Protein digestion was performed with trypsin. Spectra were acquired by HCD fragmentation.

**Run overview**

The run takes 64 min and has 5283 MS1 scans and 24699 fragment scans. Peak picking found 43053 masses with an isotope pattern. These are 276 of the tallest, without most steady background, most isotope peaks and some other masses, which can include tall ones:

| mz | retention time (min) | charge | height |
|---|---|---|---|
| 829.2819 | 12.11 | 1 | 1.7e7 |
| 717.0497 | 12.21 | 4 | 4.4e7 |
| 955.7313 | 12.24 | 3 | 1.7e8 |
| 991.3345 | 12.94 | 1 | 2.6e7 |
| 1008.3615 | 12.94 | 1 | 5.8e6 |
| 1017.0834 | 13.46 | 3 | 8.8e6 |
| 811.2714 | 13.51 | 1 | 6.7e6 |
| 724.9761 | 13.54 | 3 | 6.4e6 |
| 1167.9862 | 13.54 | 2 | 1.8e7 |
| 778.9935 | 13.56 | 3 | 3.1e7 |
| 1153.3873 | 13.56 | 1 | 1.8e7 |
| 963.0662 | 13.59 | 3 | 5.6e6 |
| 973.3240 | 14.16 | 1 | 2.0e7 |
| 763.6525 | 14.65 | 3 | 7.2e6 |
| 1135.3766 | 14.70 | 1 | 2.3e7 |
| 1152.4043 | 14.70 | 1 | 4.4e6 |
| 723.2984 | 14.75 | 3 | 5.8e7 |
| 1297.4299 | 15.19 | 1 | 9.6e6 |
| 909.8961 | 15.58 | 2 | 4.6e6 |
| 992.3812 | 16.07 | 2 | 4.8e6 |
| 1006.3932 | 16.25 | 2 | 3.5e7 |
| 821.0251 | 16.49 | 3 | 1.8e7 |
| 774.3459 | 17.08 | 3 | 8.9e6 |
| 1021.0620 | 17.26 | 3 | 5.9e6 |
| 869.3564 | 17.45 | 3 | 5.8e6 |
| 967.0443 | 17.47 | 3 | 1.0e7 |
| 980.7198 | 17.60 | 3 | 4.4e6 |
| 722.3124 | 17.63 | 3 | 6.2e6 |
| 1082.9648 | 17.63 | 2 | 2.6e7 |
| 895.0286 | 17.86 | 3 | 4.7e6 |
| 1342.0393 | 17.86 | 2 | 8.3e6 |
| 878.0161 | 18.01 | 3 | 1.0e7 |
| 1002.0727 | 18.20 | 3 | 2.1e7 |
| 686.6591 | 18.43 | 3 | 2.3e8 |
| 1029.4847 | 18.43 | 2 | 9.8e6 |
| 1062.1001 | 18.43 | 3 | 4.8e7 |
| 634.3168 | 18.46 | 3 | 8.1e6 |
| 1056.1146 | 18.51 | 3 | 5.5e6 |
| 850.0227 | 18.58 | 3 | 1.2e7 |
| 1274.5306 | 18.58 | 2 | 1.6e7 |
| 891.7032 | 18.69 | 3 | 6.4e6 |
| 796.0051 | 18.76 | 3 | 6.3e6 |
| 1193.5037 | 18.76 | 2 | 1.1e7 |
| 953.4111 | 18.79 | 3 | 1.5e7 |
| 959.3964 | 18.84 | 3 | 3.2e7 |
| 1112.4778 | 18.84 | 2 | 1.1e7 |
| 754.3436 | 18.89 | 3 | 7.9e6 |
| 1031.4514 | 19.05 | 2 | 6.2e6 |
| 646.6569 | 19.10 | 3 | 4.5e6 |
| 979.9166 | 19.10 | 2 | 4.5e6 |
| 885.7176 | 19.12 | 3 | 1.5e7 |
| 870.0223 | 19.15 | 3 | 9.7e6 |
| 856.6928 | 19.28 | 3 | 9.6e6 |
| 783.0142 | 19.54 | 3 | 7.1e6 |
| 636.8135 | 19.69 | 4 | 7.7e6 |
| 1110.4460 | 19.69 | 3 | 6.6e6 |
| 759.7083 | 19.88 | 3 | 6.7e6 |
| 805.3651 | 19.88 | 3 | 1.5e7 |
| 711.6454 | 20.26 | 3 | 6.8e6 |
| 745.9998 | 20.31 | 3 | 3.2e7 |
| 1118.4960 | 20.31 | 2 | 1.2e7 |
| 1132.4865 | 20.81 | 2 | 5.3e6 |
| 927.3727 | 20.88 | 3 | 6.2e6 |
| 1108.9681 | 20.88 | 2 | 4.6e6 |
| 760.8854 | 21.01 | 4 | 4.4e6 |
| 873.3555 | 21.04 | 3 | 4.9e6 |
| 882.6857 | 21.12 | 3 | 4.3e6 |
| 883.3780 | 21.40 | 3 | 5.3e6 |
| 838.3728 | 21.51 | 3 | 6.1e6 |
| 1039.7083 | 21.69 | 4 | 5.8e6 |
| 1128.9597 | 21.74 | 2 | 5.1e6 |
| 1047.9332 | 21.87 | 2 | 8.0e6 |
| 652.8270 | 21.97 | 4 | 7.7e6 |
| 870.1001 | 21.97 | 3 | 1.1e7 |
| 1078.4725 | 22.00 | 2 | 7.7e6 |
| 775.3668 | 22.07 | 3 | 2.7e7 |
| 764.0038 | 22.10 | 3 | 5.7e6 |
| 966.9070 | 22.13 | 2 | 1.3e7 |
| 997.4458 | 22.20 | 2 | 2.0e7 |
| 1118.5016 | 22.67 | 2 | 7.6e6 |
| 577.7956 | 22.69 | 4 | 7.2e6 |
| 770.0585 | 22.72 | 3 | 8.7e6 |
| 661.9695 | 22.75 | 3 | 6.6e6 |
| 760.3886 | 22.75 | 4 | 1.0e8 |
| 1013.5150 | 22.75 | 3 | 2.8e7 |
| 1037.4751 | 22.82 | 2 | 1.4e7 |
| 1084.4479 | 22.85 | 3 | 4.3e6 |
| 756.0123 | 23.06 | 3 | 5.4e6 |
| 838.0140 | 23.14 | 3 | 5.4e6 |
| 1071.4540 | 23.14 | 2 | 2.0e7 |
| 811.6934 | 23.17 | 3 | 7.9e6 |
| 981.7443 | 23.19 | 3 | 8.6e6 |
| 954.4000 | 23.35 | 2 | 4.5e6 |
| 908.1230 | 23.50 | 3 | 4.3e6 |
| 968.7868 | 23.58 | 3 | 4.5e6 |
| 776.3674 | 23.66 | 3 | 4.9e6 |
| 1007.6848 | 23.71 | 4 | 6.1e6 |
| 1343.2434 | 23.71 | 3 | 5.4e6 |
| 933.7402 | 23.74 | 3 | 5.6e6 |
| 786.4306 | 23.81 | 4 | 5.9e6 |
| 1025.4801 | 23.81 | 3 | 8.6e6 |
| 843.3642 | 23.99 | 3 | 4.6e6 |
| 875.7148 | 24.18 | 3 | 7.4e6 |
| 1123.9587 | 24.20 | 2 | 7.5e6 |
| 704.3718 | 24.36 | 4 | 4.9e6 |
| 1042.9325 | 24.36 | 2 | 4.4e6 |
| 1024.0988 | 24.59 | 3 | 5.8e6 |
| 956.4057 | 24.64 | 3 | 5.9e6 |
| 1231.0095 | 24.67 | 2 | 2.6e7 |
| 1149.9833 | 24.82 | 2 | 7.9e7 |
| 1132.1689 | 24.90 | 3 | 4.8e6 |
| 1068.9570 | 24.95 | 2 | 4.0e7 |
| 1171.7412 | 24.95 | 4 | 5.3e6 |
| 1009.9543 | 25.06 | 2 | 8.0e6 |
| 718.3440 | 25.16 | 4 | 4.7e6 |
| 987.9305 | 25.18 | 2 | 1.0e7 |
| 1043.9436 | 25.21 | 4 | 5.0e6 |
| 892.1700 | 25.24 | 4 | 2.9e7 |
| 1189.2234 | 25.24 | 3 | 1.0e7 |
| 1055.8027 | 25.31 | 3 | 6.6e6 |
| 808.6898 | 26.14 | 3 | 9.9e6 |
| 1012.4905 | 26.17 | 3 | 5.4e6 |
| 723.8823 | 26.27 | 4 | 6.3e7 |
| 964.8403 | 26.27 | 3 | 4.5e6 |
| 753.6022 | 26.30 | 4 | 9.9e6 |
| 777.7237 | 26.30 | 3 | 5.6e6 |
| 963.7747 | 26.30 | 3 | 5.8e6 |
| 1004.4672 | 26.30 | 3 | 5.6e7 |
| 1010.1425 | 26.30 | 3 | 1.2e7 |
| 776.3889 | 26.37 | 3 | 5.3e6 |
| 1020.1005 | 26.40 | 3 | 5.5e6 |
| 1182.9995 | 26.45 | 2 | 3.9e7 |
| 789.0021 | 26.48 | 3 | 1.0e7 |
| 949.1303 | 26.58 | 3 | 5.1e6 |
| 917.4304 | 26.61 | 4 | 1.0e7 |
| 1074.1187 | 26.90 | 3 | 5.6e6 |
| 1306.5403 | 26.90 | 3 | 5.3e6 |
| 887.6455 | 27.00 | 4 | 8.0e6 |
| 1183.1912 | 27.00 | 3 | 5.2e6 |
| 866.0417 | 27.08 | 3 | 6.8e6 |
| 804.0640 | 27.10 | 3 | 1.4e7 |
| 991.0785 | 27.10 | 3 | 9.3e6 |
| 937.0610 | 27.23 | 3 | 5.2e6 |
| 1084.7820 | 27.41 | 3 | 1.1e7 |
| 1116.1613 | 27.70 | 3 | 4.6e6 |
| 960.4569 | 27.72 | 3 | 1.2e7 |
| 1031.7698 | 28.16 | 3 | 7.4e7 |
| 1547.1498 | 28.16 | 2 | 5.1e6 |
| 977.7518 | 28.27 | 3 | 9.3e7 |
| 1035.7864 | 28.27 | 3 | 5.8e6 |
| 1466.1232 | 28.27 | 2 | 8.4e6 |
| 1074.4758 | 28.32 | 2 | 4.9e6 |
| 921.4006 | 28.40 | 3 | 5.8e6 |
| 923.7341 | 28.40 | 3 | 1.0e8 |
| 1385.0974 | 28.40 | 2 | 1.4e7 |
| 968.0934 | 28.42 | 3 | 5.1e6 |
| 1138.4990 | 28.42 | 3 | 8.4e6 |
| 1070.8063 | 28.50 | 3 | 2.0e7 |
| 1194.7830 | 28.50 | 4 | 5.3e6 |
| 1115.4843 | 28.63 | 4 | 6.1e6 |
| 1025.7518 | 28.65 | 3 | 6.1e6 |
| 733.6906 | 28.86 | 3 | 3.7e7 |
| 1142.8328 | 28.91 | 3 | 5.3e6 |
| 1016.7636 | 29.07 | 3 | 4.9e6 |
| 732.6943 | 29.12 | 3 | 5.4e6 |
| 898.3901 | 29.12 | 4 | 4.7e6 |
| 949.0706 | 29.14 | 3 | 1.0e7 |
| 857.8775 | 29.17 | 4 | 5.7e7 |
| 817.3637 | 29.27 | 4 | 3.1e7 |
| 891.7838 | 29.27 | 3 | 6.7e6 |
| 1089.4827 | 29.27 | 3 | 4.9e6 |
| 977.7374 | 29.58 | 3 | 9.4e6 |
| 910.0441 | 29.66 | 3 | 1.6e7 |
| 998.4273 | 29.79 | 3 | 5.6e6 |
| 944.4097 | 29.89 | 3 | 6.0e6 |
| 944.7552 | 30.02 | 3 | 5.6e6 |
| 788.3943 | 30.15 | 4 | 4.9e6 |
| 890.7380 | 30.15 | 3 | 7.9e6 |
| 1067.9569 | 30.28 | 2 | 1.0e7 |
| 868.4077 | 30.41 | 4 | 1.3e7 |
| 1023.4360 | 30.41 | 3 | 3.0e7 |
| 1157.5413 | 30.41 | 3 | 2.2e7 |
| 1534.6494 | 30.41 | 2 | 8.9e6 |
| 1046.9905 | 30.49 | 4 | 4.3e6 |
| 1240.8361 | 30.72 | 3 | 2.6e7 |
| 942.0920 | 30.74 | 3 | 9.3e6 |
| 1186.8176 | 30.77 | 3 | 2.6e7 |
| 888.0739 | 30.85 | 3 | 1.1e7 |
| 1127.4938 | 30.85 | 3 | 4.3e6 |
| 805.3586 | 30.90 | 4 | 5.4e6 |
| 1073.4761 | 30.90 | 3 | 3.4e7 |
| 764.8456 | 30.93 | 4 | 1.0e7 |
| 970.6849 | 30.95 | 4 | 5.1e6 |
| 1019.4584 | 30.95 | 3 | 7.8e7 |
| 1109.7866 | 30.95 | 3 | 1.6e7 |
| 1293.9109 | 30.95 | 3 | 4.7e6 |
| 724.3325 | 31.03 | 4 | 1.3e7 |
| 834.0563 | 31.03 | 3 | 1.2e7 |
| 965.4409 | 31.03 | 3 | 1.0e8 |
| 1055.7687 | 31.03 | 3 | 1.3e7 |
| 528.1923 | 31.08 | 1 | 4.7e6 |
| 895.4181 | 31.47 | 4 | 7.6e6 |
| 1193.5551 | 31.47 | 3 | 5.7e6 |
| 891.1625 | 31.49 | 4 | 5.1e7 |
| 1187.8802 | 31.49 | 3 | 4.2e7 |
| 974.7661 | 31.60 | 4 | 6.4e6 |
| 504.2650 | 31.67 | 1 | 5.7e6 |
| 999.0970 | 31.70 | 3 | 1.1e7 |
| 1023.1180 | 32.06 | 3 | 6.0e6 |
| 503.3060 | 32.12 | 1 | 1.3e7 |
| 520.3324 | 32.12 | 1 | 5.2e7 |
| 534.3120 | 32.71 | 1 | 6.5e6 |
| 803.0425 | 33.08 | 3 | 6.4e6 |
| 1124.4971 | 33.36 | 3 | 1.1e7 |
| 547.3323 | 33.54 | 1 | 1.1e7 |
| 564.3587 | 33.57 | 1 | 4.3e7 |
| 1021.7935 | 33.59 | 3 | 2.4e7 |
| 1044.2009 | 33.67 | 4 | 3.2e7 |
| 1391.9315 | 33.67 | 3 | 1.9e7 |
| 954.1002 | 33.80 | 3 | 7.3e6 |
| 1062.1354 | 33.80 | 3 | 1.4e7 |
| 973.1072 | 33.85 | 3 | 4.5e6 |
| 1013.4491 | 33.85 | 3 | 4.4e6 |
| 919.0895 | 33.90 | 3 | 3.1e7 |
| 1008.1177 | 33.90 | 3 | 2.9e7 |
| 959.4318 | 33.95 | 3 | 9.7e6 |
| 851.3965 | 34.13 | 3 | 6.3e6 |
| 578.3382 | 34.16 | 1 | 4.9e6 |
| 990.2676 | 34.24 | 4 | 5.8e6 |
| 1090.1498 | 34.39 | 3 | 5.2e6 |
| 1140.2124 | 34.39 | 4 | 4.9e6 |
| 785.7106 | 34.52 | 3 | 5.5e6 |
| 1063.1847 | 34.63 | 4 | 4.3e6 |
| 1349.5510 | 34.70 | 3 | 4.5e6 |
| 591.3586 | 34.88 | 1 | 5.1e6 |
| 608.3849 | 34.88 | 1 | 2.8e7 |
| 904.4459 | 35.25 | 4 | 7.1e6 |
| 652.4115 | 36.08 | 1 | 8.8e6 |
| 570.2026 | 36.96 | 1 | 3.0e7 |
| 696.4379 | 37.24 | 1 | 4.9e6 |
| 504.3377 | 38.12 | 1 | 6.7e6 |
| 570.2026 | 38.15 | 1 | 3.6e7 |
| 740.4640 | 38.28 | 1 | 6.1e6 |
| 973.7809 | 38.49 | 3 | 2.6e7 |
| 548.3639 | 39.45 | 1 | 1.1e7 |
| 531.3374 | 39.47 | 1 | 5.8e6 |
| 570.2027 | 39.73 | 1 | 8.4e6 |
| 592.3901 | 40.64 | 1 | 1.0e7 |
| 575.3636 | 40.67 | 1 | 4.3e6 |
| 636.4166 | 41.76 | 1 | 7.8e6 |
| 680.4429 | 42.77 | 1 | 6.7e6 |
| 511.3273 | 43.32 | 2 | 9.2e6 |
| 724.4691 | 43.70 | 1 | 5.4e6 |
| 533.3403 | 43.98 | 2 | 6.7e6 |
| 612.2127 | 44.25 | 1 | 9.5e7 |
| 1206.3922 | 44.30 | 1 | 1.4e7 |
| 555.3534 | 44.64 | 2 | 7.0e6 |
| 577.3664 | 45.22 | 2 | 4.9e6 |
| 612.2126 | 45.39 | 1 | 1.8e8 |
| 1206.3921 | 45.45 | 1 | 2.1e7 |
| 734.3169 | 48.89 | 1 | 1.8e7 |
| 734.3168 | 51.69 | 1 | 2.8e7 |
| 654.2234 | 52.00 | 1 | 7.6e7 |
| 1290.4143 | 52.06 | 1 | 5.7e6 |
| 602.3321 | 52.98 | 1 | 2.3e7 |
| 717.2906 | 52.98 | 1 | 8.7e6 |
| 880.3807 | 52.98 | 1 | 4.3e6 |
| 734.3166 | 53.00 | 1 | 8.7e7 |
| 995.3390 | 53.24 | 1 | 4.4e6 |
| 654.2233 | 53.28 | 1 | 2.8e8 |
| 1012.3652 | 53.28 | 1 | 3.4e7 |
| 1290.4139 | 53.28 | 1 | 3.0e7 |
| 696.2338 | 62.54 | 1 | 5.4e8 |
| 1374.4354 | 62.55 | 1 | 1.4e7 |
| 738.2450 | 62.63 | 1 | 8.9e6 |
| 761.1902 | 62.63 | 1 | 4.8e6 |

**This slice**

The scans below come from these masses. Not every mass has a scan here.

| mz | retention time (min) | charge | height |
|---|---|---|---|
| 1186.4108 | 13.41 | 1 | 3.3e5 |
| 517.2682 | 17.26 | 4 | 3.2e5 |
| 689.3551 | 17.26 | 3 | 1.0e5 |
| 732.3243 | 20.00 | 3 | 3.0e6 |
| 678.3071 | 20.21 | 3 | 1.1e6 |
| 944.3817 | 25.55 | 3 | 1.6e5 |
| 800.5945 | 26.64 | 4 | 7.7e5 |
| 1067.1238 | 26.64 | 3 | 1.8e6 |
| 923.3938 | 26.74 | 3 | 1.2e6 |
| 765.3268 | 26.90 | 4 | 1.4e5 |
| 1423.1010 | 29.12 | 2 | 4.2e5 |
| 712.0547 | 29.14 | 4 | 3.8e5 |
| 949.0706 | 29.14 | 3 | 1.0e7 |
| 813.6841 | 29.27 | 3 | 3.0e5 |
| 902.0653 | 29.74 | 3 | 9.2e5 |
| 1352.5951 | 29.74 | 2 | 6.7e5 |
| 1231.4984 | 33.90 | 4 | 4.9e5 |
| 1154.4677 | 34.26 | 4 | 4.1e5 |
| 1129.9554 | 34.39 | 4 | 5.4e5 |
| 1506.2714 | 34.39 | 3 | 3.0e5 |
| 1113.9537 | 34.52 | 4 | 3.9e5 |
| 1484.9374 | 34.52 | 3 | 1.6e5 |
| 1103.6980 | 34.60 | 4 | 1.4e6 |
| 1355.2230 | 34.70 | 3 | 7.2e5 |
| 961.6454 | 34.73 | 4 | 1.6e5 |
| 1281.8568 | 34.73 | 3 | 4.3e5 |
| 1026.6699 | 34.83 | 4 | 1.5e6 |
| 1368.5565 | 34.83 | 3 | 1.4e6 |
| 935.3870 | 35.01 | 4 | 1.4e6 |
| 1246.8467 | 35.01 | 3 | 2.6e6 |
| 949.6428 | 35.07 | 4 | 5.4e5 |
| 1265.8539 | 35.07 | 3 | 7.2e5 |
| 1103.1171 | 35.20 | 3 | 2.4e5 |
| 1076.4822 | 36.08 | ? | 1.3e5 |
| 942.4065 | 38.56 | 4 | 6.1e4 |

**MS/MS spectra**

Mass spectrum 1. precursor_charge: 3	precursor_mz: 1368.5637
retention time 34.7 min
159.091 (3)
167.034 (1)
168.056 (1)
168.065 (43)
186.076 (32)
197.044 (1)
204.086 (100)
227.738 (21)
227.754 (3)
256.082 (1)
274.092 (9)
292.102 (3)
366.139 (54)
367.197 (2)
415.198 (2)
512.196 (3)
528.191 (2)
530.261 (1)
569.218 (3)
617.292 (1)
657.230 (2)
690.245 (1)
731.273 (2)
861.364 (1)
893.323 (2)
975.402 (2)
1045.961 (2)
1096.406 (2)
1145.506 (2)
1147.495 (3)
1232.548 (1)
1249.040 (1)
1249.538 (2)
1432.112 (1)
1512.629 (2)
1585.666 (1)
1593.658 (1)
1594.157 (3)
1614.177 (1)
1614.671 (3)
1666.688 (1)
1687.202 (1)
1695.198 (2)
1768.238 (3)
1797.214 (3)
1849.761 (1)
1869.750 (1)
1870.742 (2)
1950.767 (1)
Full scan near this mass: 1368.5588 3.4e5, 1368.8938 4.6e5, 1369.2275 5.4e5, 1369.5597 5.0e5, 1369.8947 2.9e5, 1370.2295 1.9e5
Suggested sequence: LDWLGNC[Carbamidomethyl]SGLNDESYGYK plus an N-glycan near 2013 Da; its composition is open, probability 90%
Explained peaks: immonium W (159.091), oxonium HexNAc-2H2O (168.065), oxonium HexNAc-H2O (186.076), oxonium HexNAc (204.086), oxonium HexHexNAc (366.139), y3 (367.197), b3 (415.198), oxonium HexHexNAcFuc (512.196), oxonium Hex2HexNAc (528.191), y4 (530.261), y5 (617.292), y7 (861.364), y8 (975.402), Y0 2+ (1045.961), y10 (1145.506), Y1 2+ (1147.495), y11 (1232.548), Y2 2+ (1249.040), Y2 2+ isotope (1249.538)

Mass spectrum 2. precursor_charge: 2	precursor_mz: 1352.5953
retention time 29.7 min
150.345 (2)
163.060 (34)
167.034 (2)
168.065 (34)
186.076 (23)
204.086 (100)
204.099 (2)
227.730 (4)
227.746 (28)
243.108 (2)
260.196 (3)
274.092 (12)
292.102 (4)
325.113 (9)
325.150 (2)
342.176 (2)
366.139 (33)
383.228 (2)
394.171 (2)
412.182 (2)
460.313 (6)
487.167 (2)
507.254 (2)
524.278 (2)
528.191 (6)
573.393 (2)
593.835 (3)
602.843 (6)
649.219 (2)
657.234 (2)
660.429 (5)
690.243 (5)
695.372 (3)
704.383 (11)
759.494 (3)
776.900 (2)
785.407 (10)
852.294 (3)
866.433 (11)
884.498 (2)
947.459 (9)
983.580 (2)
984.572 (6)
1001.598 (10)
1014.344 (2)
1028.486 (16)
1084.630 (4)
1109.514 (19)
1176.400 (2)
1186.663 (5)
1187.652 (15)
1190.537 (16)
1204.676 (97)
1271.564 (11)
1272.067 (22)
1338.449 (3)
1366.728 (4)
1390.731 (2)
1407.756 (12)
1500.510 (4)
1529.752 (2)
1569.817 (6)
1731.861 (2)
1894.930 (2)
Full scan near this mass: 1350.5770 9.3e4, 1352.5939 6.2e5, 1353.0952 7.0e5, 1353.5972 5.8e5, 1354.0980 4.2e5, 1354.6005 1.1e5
Suggested sequence: QNVSLSILK, glycosylated (about 1703 Da of glycan, composition uncertain), probability 90%
Explained peaks: oxonium HexNAc-2H2O (168.065), oxonium HexNAc-H2O (186.076), oxonium HexNAc (204.086), b2 (243.108), y2 (260.196), b3-NH3 (325.150), b3 (342.176), oxonium HexHexNAc (366.139), b4-NH3 (412.182), y4 (460.313), b5-H2O (524.278), oxonium Hex2HexNAc (528.191), y5 (573.393), Y1 2+ (602.843), y6 (660.429), Y2 2+ (704.383), y7 (759.494), Y3 2+ (785.407), Y4 2+ (866.433), Y5 2+ (947.459), Y0 (1001.598), Y1 (1204.676), Y2 (1407.756), Y3 (1569.817), Y4 (1731.861)

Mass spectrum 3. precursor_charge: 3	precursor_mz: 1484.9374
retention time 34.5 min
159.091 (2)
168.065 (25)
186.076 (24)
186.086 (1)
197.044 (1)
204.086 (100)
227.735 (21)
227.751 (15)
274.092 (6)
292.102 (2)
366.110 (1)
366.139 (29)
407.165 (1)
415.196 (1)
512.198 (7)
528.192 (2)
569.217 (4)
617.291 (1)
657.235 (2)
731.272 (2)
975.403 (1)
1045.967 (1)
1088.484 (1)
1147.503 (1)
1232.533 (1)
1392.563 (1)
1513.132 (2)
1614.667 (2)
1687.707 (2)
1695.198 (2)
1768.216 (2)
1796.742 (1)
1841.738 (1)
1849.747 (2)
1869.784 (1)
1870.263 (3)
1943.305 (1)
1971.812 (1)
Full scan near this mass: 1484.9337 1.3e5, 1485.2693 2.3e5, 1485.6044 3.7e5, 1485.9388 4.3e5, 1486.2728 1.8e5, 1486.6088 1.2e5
Suggested sequence: LDWLGNC[Carbamidomethyl]SGLNDESYGYK plus an N-glycan near 2362 Da; its composition is open, probability 90%
Explained peaks: immonium W (159.091), oxonium HexNAc-2H2O (168.065), oxonium HexNAc-H2O (186.076), oxonium HexNAc (204.086), oxonium HexHexNAc (366.139), b3 (415.196), oxonium HexHexNAcFuc (512.198), oxonium Hex2HexNAc (528.192), y5 (617.291), y8 (975.403), Y0 2+ (1045.967), y9 (1088.484), Y1 2+ (1147.503), y11 (1232.533), y12 (1392.563)

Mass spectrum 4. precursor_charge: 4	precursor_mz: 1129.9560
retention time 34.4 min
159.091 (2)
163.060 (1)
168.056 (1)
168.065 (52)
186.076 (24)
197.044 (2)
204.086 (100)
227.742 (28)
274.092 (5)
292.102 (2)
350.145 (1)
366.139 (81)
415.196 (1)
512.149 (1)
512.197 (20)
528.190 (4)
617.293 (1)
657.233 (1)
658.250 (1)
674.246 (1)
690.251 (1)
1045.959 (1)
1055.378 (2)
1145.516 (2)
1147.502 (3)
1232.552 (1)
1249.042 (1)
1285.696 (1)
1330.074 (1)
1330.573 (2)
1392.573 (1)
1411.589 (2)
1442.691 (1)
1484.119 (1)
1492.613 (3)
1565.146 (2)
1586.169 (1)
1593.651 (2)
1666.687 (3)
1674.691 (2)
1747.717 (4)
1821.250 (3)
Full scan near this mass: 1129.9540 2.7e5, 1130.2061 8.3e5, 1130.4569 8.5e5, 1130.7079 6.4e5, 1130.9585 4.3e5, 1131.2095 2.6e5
Suggested sequence: LDWLGN[Glycan:HexNAc5Hex6Fuc1NeuAc1]C[Carbamidomethyl]SGLNDESYGYK selected as M+1, probability 90%
Explained peaks: immonium W (159.091), oxonium HexNAc-2H2O (168.065), oxonium HexNAc-H2O (186.076), oxonium HexNAc (204.086), oxonium NeuAc-H2O (274.092), oxonium NeuAc (292.102), oxonium HexHexNAc (366.139), b3 (415.196), oxonium HexHexNAcFuc (512.197), oxonium Hex2HexNAc (528.190), y5 (617.293), oxonium HexHexNAcNeuAc (657.233), Y0 2+ (1045.959), y10 (1145.516), Y1 2+ (1147.502), y11 (1232.552), Y2 2+ (1249.042), Y3 2+ (1330.074), Y3 2+ isotope (1330.573), y12 (1392.573)

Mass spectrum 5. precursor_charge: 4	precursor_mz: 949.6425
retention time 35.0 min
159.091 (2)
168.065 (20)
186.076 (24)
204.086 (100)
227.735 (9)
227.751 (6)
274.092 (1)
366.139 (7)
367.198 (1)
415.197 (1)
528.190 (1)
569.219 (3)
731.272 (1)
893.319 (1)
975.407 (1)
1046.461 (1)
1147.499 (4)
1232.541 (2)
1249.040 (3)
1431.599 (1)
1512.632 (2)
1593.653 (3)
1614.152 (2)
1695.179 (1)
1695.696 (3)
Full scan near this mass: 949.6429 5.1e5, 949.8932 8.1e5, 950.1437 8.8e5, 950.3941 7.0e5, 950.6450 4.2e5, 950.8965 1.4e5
Suggested sequence: LDWLGN[Glycan:HexNAc6Hex3]C[Carbamidomethyl]SGLNDESYGYK, probability 90%
Explained peaks: immonium W (159.091), oxonium HexNAc-2H2O (168.065), oxonium HexNAc-H2O (186.076), oxonium HexNAc (204.086), oxonium HexHexNAc (366.139), y3 (367.198), b3 (415.197), oxonium Hex2HexNAc (528.190), y8 (975.407), Y1 2+ (1147.499), y11 (1232.541), Y2 2+ (1249.040)

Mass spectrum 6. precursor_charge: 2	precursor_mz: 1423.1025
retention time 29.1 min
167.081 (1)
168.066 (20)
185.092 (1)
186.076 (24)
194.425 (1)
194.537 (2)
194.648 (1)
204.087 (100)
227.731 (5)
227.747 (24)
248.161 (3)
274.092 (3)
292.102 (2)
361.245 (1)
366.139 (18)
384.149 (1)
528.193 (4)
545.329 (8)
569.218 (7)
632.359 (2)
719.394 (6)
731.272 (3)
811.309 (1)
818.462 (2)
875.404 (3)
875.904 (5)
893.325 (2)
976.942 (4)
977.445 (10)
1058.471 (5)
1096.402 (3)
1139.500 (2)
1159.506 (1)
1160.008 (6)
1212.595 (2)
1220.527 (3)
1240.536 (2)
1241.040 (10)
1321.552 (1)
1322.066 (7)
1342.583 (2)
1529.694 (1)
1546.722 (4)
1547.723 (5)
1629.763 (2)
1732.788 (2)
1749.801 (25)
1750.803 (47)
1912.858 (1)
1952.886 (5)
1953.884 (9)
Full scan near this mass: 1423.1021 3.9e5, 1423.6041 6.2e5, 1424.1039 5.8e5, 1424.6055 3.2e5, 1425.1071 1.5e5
Suggested sequence: GNYSC[Carbamidomethyl]FVSSPSITK with an N-glycan of about 1298 Da, composition not settled, probability 90%
Explained peaks: int SP-H2O (167.081), oxonium HexNAc-2H2O (168.066), int SP (185.092), oxonium HexNAc-H2O (186.076), oxonium HexNAc (204.087), y2 (248.161), y3 (361.245), oxonium HexHexNAc (366.139), oxonium Hex2HexNAc (528.193), y5 (545.329), y6 (632.359), y7 (719.394), b7-NH3 (811.309), y8 (818.462), Y1 2+ (875.404), Y1 2+ isotope (875.904), Y2 2+ (976.942), Y2 2+ isotope (977.445), y11 (1212.595), Y0 (1546.722), Y0 isotope (1547.723), Y1 (1749.801), Y1 isotope (1750.803), Y2 (1952.886), Y2 isotope (1953.884)

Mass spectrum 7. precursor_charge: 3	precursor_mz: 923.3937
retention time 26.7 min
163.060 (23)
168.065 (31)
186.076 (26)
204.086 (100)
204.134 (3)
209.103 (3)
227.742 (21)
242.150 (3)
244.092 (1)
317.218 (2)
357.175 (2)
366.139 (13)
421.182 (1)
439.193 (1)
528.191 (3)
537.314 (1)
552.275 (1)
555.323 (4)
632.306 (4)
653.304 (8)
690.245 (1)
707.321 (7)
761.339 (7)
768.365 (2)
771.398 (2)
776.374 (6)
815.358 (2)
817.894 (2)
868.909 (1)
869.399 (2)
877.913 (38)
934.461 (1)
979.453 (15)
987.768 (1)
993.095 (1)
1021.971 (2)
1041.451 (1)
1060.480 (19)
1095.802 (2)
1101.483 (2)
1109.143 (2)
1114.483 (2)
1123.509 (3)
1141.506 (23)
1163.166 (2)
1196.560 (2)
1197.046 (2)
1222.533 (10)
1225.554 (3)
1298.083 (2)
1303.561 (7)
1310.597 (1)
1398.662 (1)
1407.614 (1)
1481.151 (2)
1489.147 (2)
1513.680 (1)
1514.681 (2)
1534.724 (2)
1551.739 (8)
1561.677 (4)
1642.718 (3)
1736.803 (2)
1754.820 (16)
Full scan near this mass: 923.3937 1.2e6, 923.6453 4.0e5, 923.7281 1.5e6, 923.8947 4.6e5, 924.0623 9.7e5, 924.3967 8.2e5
Suggested sequence: IQDFN[Glycan:HexNAc2Hex5]YTDHTLGK, probability 90%
Explained peaks: oxonium HexNAc-2H2O (168.065), oxonium HexNAc-H2O (186.076), oxonium HexNAc (204.086), y2 (204.134), b2 (242.150), int QD (244.092), y3 (317.218), b3 (357.175), oxonium HexHexNAc (366.139), oxonium Hex2HexNAc (528.191), y5-H2O (537.314), y5 (555.323), Y2 3+ (653.304), Y3 3+ (707.321), Y4 3+ (761.339), y7 (771.398), Y0 2+ (776.374), Y5 3+ (815.358), Y1 2+ (877.913), y8 (934.461), Y2 2+ (979.453), Y3 2+ (1060.480), Y4 2+ (1141.506), Y5 2+ (1222.533), y11 (1310.597), Y0 (1551.739), Y1 (1754.820)

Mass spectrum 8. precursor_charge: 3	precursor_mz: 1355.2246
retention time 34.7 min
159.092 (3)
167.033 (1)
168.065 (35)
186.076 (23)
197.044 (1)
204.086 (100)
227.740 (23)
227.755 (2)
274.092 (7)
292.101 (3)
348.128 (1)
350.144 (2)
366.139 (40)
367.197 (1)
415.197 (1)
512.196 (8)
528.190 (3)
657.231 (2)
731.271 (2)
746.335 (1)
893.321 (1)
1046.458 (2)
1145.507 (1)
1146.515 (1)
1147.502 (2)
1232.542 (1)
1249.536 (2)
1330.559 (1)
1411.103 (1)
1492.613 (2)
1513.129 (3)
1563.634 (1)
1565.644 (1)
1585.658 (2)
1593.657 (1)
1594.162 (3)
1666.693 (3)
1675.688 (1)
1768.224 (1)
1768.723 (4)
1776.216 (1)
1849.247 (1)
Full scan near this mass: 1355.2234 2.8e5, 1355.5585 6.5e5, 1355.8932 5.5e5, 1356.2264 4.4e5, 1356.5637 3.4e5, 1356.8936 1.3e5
Suggested sequence: none found

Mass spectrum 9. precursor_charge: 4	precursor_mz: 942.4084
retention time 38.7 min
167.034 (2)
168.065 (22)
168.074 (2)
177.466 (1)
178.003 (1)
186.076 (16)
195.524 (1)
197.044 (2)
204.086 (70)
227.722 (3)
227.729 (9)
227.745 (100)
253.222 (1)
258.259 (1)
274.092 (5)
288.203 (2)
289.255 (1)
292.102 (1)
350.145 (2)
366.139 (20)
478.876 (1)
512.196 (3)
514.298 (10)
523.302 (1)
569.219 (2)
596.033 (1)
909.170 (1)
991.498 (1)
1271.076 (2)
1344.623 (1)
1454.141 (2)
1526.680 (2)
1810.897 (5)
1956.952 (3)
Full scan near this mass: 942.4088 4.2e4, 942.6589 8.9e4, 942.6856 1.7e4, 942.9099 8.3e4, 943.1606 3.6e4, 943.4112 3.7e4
Suggested sequence: no peptide assigned

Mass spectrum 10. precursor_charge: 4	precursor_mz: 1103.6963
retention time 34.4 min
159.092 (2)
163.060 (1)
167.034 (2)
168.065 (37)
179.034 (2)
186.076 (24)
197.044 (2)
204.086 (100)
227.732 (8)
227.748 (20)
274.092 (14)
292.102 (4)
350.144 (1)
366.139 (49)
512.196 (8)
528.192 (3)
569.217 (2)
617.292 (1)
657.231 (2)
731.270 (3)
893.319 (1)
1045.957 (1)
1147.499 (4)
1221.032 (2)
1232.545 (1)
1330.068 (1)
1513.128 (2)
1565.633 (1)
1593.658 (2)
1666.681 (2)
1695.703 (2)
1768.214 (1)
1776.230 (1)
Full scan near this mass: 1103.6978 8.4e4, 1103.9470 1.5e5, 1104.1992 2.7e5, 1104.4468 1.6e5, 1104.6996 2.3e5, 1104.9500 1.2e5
Suggested sequence: no reliable match

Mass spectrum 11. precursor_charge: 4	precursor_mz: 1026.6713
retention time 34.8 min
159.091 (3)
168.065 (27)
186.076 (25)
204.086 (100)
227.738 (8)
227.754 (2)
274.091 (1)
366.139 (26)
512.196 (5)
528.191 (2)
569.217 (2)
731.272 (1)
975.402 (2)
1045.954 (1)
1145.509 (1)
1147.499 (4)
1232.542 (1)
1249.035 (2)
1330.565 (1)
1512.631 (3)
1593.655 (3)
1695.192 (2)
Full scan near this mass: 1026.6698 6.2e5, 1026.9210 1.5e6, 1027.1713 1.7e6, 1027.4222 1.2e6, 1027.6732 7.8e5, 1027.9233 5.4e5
Suggested sequence: unknown

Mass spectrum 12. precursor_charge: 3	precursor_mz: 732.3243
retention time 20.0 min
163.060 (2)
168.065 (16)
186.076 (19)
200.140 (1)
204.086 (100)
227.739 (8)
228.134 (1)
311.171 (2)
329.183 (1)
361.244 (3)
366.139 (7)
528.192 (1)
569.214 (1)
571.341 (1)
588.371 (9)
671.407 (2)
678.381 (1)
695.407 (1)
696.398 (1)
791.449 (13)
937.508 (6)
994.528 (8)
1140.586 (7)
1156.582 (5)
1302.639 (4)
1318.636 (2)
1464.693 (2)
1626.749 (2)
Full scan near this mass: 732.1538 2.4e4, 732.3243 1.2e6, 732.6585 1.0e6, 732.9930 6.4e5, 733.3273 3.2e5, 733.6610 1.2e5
Suggested sequence: unknown

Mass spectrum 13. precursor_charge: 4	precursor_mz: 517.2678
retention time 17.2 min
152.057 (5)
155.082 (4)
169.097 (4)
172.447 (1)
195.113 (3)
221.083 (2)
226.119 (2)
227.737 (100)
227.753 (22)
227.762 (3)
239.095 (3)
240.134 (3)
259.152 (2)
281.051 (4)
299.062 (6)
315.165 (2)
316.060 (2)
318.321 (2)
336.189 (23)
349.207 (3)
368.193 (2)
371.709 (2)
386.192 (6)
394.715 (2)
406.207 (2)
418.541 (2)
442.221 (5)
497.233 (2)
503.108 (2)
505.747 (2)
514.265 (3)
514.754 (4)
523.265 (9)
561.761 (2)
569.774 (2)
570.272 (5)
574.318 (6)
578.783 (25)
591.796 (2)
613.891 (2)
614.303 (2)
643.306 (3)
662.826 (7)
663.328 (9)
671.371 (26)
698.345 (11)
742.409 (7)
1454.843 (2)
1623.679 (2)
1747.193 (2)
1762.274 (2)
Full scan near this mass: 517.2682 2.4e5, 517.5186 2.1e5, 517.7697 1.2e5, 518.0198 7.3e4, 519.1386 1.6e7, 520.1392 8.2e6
Suggested sequence: KDAQAEKQEQPAAPGPATTK, probability 99%
Explained peaks: int PG (155.082), int PA (169.097), b2-H2O (226.119), int PAA (240.134), y5 2+ (259.152), b3 (315.165), y7 2+ (336.189), y3 (349.207), int QPAA (368.193), y8 2+ (371.709), b10 3+ (386.192), b11 3+ (418.541), b12 3+ (442.221), b5-NH3 (497.233), b9-H2O 2+ (505.747), b5 (514.265), b9 2+ (514.754), b10-H2O 2+ (569.774), b10-NH3 2+ (570.272), y6 (574.318), b10 2+ (578.783), b6 (643.306), b12 2+ (662.826), b12 2+ isotope (663.328), y7 (671.371), b13 2+ (698.345), y8 (742.409)

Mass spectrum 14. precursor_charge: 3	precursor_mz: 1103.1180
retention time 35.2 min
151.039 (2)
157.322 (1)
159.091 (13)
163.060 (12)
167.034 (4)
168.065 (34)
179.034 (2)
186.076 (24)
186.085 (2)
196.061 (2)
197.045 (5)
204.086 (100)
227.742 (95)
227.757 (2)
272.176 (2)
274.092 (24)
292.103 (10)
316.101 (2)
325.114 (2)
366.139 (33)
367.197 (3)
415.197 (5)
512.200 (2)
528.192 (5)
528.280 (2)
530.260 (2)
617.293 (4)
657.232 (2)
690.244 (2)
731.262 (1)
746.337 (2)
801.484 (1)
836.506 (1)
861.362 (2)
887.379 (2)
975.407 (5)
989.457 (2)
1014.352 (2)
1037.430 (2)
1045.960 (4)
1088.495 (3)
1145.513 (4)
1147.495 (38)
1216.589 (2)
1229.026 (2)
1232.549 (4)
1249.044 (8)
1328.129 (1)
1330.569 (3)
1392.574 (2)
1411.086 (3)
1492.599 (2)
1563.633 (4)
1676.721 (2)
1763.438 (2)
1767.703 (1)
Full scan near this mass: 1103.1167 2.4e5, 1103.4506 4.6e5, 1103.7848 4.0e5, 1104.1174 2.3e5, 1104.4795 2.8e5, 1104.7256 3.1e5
Suggested sequence: LDWLGNC[Carbamidomethyl]SGLNDESYGYK carrying about 1216 Da of N-glycan of unsettled composition, probability 90%
Explained peaks: immonium W (159.091), oxonium HexNAc-2H2O (168.065), oxonium HexNAc-H2O (186.076), oxonium HexNAc (204.086), oxonium HexHexNAc (366.139), y3 (367.197), b3 (415.197), oxonium Hex2HexNAc (528.192), b4 (528.280), y4 (530.260), y5 (617.293), y6 (746.337), y7 (861.362), y8 (975.407), Y0 2+ (1045.960), y9 (1088.495), y10 (1145.513), Y1 2+ (1147.495), y11 (1232.549), Y2 2+ (1249.044), y12 (1392.574), Y4 2+ (1411.086), y14 (1563.633), y15 (1676.721)

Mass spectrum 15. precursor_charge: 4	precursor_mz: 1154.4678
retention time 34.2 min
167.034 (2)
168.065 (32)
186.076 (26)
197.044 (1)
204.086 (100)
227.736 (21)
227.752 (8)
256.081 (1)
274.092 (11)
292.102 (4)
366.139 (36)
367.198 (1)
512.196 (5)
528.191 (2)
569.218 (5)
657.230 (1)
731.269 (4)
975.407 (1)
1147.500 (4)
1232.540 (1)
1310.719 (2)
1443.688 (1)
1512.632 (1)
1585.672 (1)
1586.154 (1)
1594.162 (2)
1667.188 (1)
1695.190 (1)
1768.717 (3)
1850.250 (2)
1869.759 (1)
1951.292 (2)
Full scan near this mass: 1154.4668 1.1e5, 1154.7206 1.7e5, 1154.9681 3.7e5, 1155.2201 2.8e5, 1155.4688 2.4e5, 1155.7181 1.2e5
Suggested sequence: no reliable match

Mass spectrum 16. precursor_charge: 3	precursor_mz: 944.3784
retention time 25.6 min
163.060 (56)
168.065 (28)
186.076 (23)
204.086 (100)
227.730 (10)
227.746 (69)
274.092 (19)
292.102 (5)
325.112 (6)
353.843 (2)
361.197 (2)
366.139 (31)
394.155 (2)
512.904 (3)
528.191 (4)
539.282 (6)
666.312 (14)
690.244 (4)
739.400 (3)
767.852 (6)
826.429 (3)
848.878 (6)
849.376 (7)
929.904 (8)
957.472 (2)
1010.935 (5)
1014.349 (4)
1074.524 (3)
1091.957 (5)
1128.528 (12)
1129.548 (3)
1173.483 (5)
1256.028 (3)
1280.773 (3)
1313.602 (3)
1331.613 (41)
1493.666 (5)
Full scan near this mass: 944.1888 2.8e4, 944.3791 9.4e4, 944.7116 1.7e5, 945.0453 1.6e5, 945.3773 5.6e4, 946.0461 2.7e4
Suggested sequence: GNMSSLGFTSK carrying about 1703 Da of N-glycan of unsettled composition, probability 90%
Explained peaks: oxonium HexNAc-2H2O (168.065), oxonium HexNAc-H2O (186.076), oxonium HexNAc (204.086), y7-H2O 2+ (361.197), oxonium HexHexNAc (366.139), oxonium Hex2HexNAc (528.191), y5 (539.282), Y1 2+ (666.312), y7 (739.400), Y2 2+ (767.852), y8 (826.429), Y3 2+ (848.878), Y3 2+ isotope (849.376), Y4 2+ (929.904), y9 (957.472), Y5 2+ (1010.935), Y0 (1128.528), Y1 (1331.613)

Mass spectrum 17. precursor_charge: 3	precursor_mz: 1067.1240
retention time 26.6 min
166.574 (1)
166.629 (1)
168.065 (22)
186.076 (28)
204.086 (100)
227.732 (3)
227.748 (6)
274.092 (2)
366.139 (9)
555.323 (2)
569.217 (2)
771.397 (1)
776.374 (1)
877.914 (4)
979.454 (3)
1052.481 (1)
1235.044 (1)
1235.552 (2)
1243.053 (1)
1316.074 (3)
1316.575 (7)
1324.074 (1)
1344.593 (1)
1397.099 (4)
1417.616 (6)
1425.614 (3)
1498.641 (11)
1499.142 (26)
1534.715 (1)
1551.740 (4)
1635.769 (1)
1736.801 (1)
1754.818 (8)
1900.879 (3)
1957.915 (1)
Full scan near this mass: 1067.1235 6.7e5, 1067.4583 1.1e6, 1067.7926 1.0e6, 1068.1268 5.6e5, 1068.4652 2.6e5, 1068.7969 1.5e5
Suggested sequence: IQDFN[Glycan:HexNAc5Hex3Fuc1]YTDHTLGK, probability 90%
Explained peaks: oxonium HexNAc-2H2O (168.065), oxonium HexNAc-H2O (186.076), oxonium HexNAc (204.086), oxonium HexHexNAc (366.139), y5 (555.323), y7 (771.397), Y0 2+ (776.374), Y1 2+ (877.914), Y2 2+ (979.454), Y2+Fuc 2+ (1052.481), b10 (1235.552), Y0 (1551.740), Y1 (1754.818), Y1+Fuc (1900.879), Y2 (1957.915)

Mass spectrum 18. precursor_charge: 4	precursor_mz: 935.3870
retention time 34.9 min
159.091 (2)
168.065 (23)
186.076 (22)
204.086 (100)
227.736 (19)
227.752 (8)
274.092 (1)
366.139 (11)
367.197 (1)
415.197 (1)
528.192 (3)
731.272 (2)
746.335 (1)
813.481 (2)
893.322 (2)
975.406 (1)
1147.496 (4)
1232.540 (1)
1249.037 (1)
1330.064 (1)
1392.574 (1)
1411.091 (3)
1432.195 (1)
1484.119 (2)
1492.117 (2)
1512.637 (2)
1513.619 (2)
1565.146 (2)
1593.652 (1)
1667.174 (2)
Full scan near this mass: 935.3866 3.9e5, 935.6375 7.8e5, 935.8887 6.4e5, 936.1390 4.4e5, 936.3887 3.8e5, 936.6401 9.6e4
Suggested sequence: LDWLGNC[Carbamidomethyl]SGLNDESYGYK, glycosylated (about 1648 Da of glycan, composition uncertain), probability 90%
Explained peaks: immonium W (159.091), oxonium HexNAc-2H2O (168.065), oxonium HexNAc-H2O (186.076), oxonium HexNAc (204.086), oxonium HexHexNAc (366.139), y3 (367.197), b3 (415.197), oxonium Hex2HexNAc (528.192), y6 (746.335), y8 (975.406), Y1 2+ (1147.496), y11 (1232.540), Y2 2+ (1249.037), Y3 2+ (1330.064), y12 (1392.574), Y4 2+ (1411.091), Y5 2+ (1492.117)

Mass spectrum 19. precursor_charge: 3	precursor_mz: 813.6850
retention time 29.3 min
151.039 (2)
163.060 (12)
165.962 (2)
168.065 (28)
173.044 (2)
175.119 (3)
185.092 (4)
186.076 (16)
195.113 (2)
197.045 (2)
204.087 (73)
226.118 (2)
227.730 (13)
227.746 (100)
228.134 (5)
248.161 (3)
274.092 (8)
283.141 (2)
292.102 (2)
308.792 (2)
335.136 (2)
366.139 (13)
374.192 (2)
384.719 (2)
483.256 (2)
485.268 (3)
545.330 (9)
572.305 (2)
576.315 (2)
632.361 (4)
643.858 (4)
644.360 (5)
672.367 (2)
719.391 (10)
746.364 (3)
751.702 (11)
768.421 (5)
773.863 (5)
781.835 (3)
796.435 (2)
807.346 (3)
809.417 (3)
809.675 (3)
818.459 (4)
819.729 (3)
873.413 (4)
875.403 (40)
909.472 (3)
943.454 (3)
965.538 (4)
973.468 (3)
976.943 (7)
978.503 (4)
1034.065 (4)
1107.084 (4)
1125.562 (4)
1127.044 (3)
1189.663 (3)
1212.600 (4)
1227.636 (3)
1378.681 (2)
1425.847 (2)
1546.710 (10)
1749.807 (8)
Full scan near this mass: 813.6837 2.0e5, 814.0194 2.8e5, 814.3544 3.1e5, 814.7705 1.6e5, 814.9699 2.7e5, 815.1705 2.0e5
Suggested sequence: GNYSC[Carbamidomethyl]FVSSPSITK with an N-glycan of about 892 Da, composition not settled, probability 90%
Explained peaks: oxonium HexNAc-2H2O (168.065), int SP (185.092), oxonium HexNAc-H2O (186.076), oxonium HexNAc (204.087), y2 (248.161), b3 (335.136), oxonium HexHexNAc (366.139), y5 (545.330), y6 (632.361), y7 (719.391), Y0 2+ (773.863), y8 (818.459), Y1 2+ (875.403), y9 (965.538), Y2 2+ (976.943), y10 (1125.562), y11 (1212.600), Y0 (1546.710), Y1 (1749.807)

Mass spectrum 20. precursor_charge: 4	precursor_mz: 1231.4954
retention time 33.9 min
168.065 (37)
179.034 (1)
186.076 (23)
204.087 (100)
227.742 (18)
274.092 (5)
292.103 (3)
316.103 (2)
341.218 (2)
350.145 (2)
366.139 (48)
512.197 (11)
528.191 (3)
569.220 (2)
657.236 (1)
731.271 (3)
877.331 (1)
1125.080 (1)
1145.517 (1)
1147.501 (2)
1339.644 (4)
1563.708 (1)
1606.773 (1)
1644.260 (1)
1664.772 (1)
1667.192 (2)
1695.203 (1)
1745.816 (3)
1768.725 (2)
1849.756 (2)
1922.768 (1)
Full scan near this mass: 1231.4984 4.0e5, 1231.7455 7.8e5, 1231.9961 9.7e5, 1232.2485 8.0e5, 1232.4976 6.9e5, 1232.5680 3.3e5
Suggested sequence: no confident match

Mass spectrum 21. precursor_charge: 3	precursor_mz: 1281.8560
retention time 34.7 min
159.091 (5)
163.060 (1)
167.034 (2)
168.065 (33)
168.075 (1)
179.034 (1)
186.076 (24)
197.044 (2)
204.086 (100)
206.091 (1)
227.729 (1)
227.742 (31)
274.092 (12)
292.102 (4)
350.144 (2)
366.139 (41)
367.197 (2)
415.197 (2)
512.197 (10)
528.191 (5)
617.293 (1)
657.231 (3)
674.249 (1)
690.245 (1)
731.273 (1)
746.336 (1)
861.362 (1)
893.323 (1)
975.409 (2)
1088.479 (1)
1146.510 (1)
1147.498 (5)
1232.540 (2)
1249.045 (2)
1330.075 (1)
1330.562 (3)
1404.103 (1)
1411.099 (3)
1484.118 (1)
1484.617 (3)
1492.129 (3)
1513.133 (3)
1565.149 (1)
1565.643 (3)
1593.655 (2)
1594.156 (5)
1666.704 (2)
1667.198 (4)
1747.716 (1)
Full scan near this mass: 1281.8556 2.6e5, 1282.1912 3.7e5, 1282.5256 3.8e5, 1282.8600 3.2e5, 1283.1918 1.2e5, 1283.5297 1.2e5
Suggested sequence: LDWLGNC[Carbamidomethyl]SGLNDESYGYK carrying about 1753 Da of N-glycan of unsettled composition, probability 90%
Explained peaks: immonium W (159.091), oxonium HexNAc-2H2O (168.065), oxonium HexNAc-H2O (186.076), oxonium HexNAc (204.086), oxonium HexHexNAc (366.139), y3 (367.197), b3 (415.197), oxonium HexHexNAcFuc (512.197), oxonium Hex2HexNAc (528.191), y5 (617.293), y6 (746.336), y7 (861.362), y8 (975.409), y9 (1088.479), Y1 2+ (1147.498), y11 (1232.540), Y2 2+ (1249.045), Y3 2+ (1330.075), Y4 2+ (1411.099), Y5 2+ (1492.129)

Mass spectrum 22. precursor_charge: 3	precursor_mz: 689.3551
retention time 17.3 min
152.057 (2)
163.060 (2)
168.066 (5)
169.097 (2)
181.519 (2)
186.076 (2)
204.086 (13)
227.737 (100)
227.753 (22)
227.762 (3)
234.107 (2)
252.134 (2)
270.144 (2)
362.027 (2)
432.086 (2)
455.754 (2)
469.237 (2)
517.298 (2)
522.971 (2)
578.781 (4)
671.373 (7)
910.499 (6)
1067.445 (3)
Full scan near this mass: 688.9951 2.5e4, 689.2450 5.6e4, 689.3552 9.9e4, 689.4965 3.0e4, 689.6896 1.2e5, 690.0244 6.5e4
Suggested sequence: KDAQAEKQEQPAAPGPATTK, probability 60%; else anything else, probability 40%
Explained peaks: y10 2+ (455.754), y5 (517.298), b10 2+ (578.781), y7 (671.373), y10 (910.499)

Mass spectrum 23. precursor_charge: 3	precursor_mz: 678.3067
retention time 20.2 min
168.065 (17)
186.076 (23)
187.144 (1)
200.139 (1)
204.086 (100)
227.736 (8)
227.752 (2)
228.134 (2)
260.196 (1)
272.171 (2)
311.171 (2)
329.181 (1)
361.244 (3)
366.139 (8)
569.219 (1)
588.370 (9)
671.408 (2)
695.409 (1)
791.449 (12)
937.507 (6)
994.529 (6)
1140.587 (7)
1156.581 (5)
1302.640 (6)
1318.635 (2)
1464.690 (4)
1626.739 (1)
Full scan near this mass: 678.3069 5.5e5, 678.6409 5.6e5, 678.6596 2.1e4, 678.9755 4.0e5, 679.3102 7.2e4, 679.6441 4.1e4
Suggested sequence: unassigned

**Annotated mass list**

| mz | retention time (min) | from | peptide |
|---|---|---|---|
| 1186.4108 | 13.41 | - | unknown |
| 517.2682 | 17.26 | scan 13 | KDAQAEKQEQPAAPGPATTK |
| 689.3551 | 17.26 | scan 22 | KDAQAEKQEQPAAPGPATTK (uncertain) |
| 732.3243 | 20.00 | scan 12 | unknown |
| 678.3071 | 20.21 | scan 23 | unknown |
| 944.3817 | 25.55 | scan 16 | GNMSSLGFTSK with an N-glycan of about 1703 Da, composition not settled |
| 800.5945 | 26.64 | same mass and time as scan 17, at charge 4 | IQDFN[Glycan:HexNAc5Hex3Fuc1]YTDHTLGK |
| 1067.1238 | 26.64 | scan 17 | IQDFN[Glycan:HexNAc5Hex3Fuc1]YTDHTLGK |
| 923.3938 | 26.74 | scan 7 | IQDFN[Glycan:HexNAc2Hex5]YTDHTLGK |
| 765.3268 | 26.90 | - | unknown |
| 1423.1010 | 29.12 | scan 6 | GNYSC[Carbamidomethyl]FVSSPSITK carrying about 1298 Da of N-glycan of unsettled composition |
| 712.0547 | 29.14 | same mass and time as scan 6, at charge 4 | GNYSC[Carbamidomethyl]FVSSPSITK with an N-glycan of about 1298 Da, composition not settled |
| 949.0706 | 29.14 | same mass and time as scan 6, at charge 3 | GNYSC[Carbamidomethyl]FVSSPSITK with an N-glycan of about 1298 Da, composition not settled |
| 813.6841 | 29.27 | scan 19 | GNYSC[Carbamidomethyl]FVSSPSITK, glycosylated (about 892 Da of glycan, composition uncertain) |
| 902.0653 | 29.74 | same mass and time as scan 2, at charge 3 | QNVSLSILK carrying about 1703 Da of N-glycan of unsettled composition |
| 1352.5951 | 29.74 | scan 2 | QNVSLSILK plus an N-glycan near 1703 Da; its composition is open |
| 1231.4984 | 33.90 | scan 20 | unknown |
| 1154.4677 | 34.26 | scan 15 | unknown |
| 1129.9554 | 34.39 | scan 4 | LDWLGN[Glycan:HexNAc5Hex6Fuc1NeuAc1]C[Carbamidomethyl]SGLNDESYGYK selected as M+1 |
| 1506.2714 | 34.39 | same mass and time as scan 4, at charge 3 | LDWLGN[Glycan:HexNAc5Hex6Fuc1NeuAc1]C[Carbamidomethyl]SGLNDESYGYK selected as M+1 |
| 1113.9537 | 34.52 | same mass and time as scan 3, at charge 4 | LDWLGNC[Carbamidomethyl]SGLNDESYGYK carrying about 2362 Da of N-glycan of unsettled composition |
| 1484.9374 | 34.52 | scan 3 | LDWLGNC[Carbamidomethyl]SGLNDESYGYK, glycosylated (about 2362 Da of glycan, composition uncertain) |
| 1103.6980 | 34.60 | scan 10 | unknown |
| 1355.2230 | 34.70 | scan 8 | unknown |
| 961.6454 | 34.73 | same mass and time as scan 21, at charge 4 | LDWLGNC[Carbamidomethyl]SGLNDESYGYK with an N-glycan of about 1753 Da, composition not settled |
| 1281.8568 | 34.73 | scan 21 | LDWLGNC[Carbamidomethyl]SGLNDESYGYK, glycosylated (about 1753 Da of glycan, composition uncertain) |
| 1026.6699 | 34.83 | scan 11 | unknown |
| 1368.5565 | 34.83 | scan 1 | LDWLGNC[Carbamidomethyl]SGLNDESYGYK carrying about 2013 Da of N-glycan of unsettled composition |
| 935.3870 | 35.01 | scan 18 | LDWLGNC[Carbamidomethyl]SGLNDESYGYK with an N-glycan of about 1648 Da, composition not settled |
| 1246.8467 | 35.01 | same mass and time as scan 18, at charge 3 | LDWLGNC[Carbamidomethyl]SGLNDESYGYK plus an N-glycan near 1648 Da; its composition is open |
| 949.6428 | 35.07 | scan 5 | LDWLGN[Glycan:HexNAc6Hex3]C[Carbamidomethyl]SGLNDESYGYK |
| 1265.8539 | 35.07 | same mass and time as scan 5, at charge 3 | LDWLGN[Glycan:HexNAc6Hex3]C[Carbamidomethyl]SGLNDESYGYK |
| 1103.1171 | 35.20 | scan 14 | LDWLGNC[Carbamidomethyl]SGLNDESYGYK plus an N-glycan near 1216 Da; its composition is open |
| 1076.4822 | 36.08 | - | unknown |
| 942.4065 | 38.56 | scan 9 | unknown |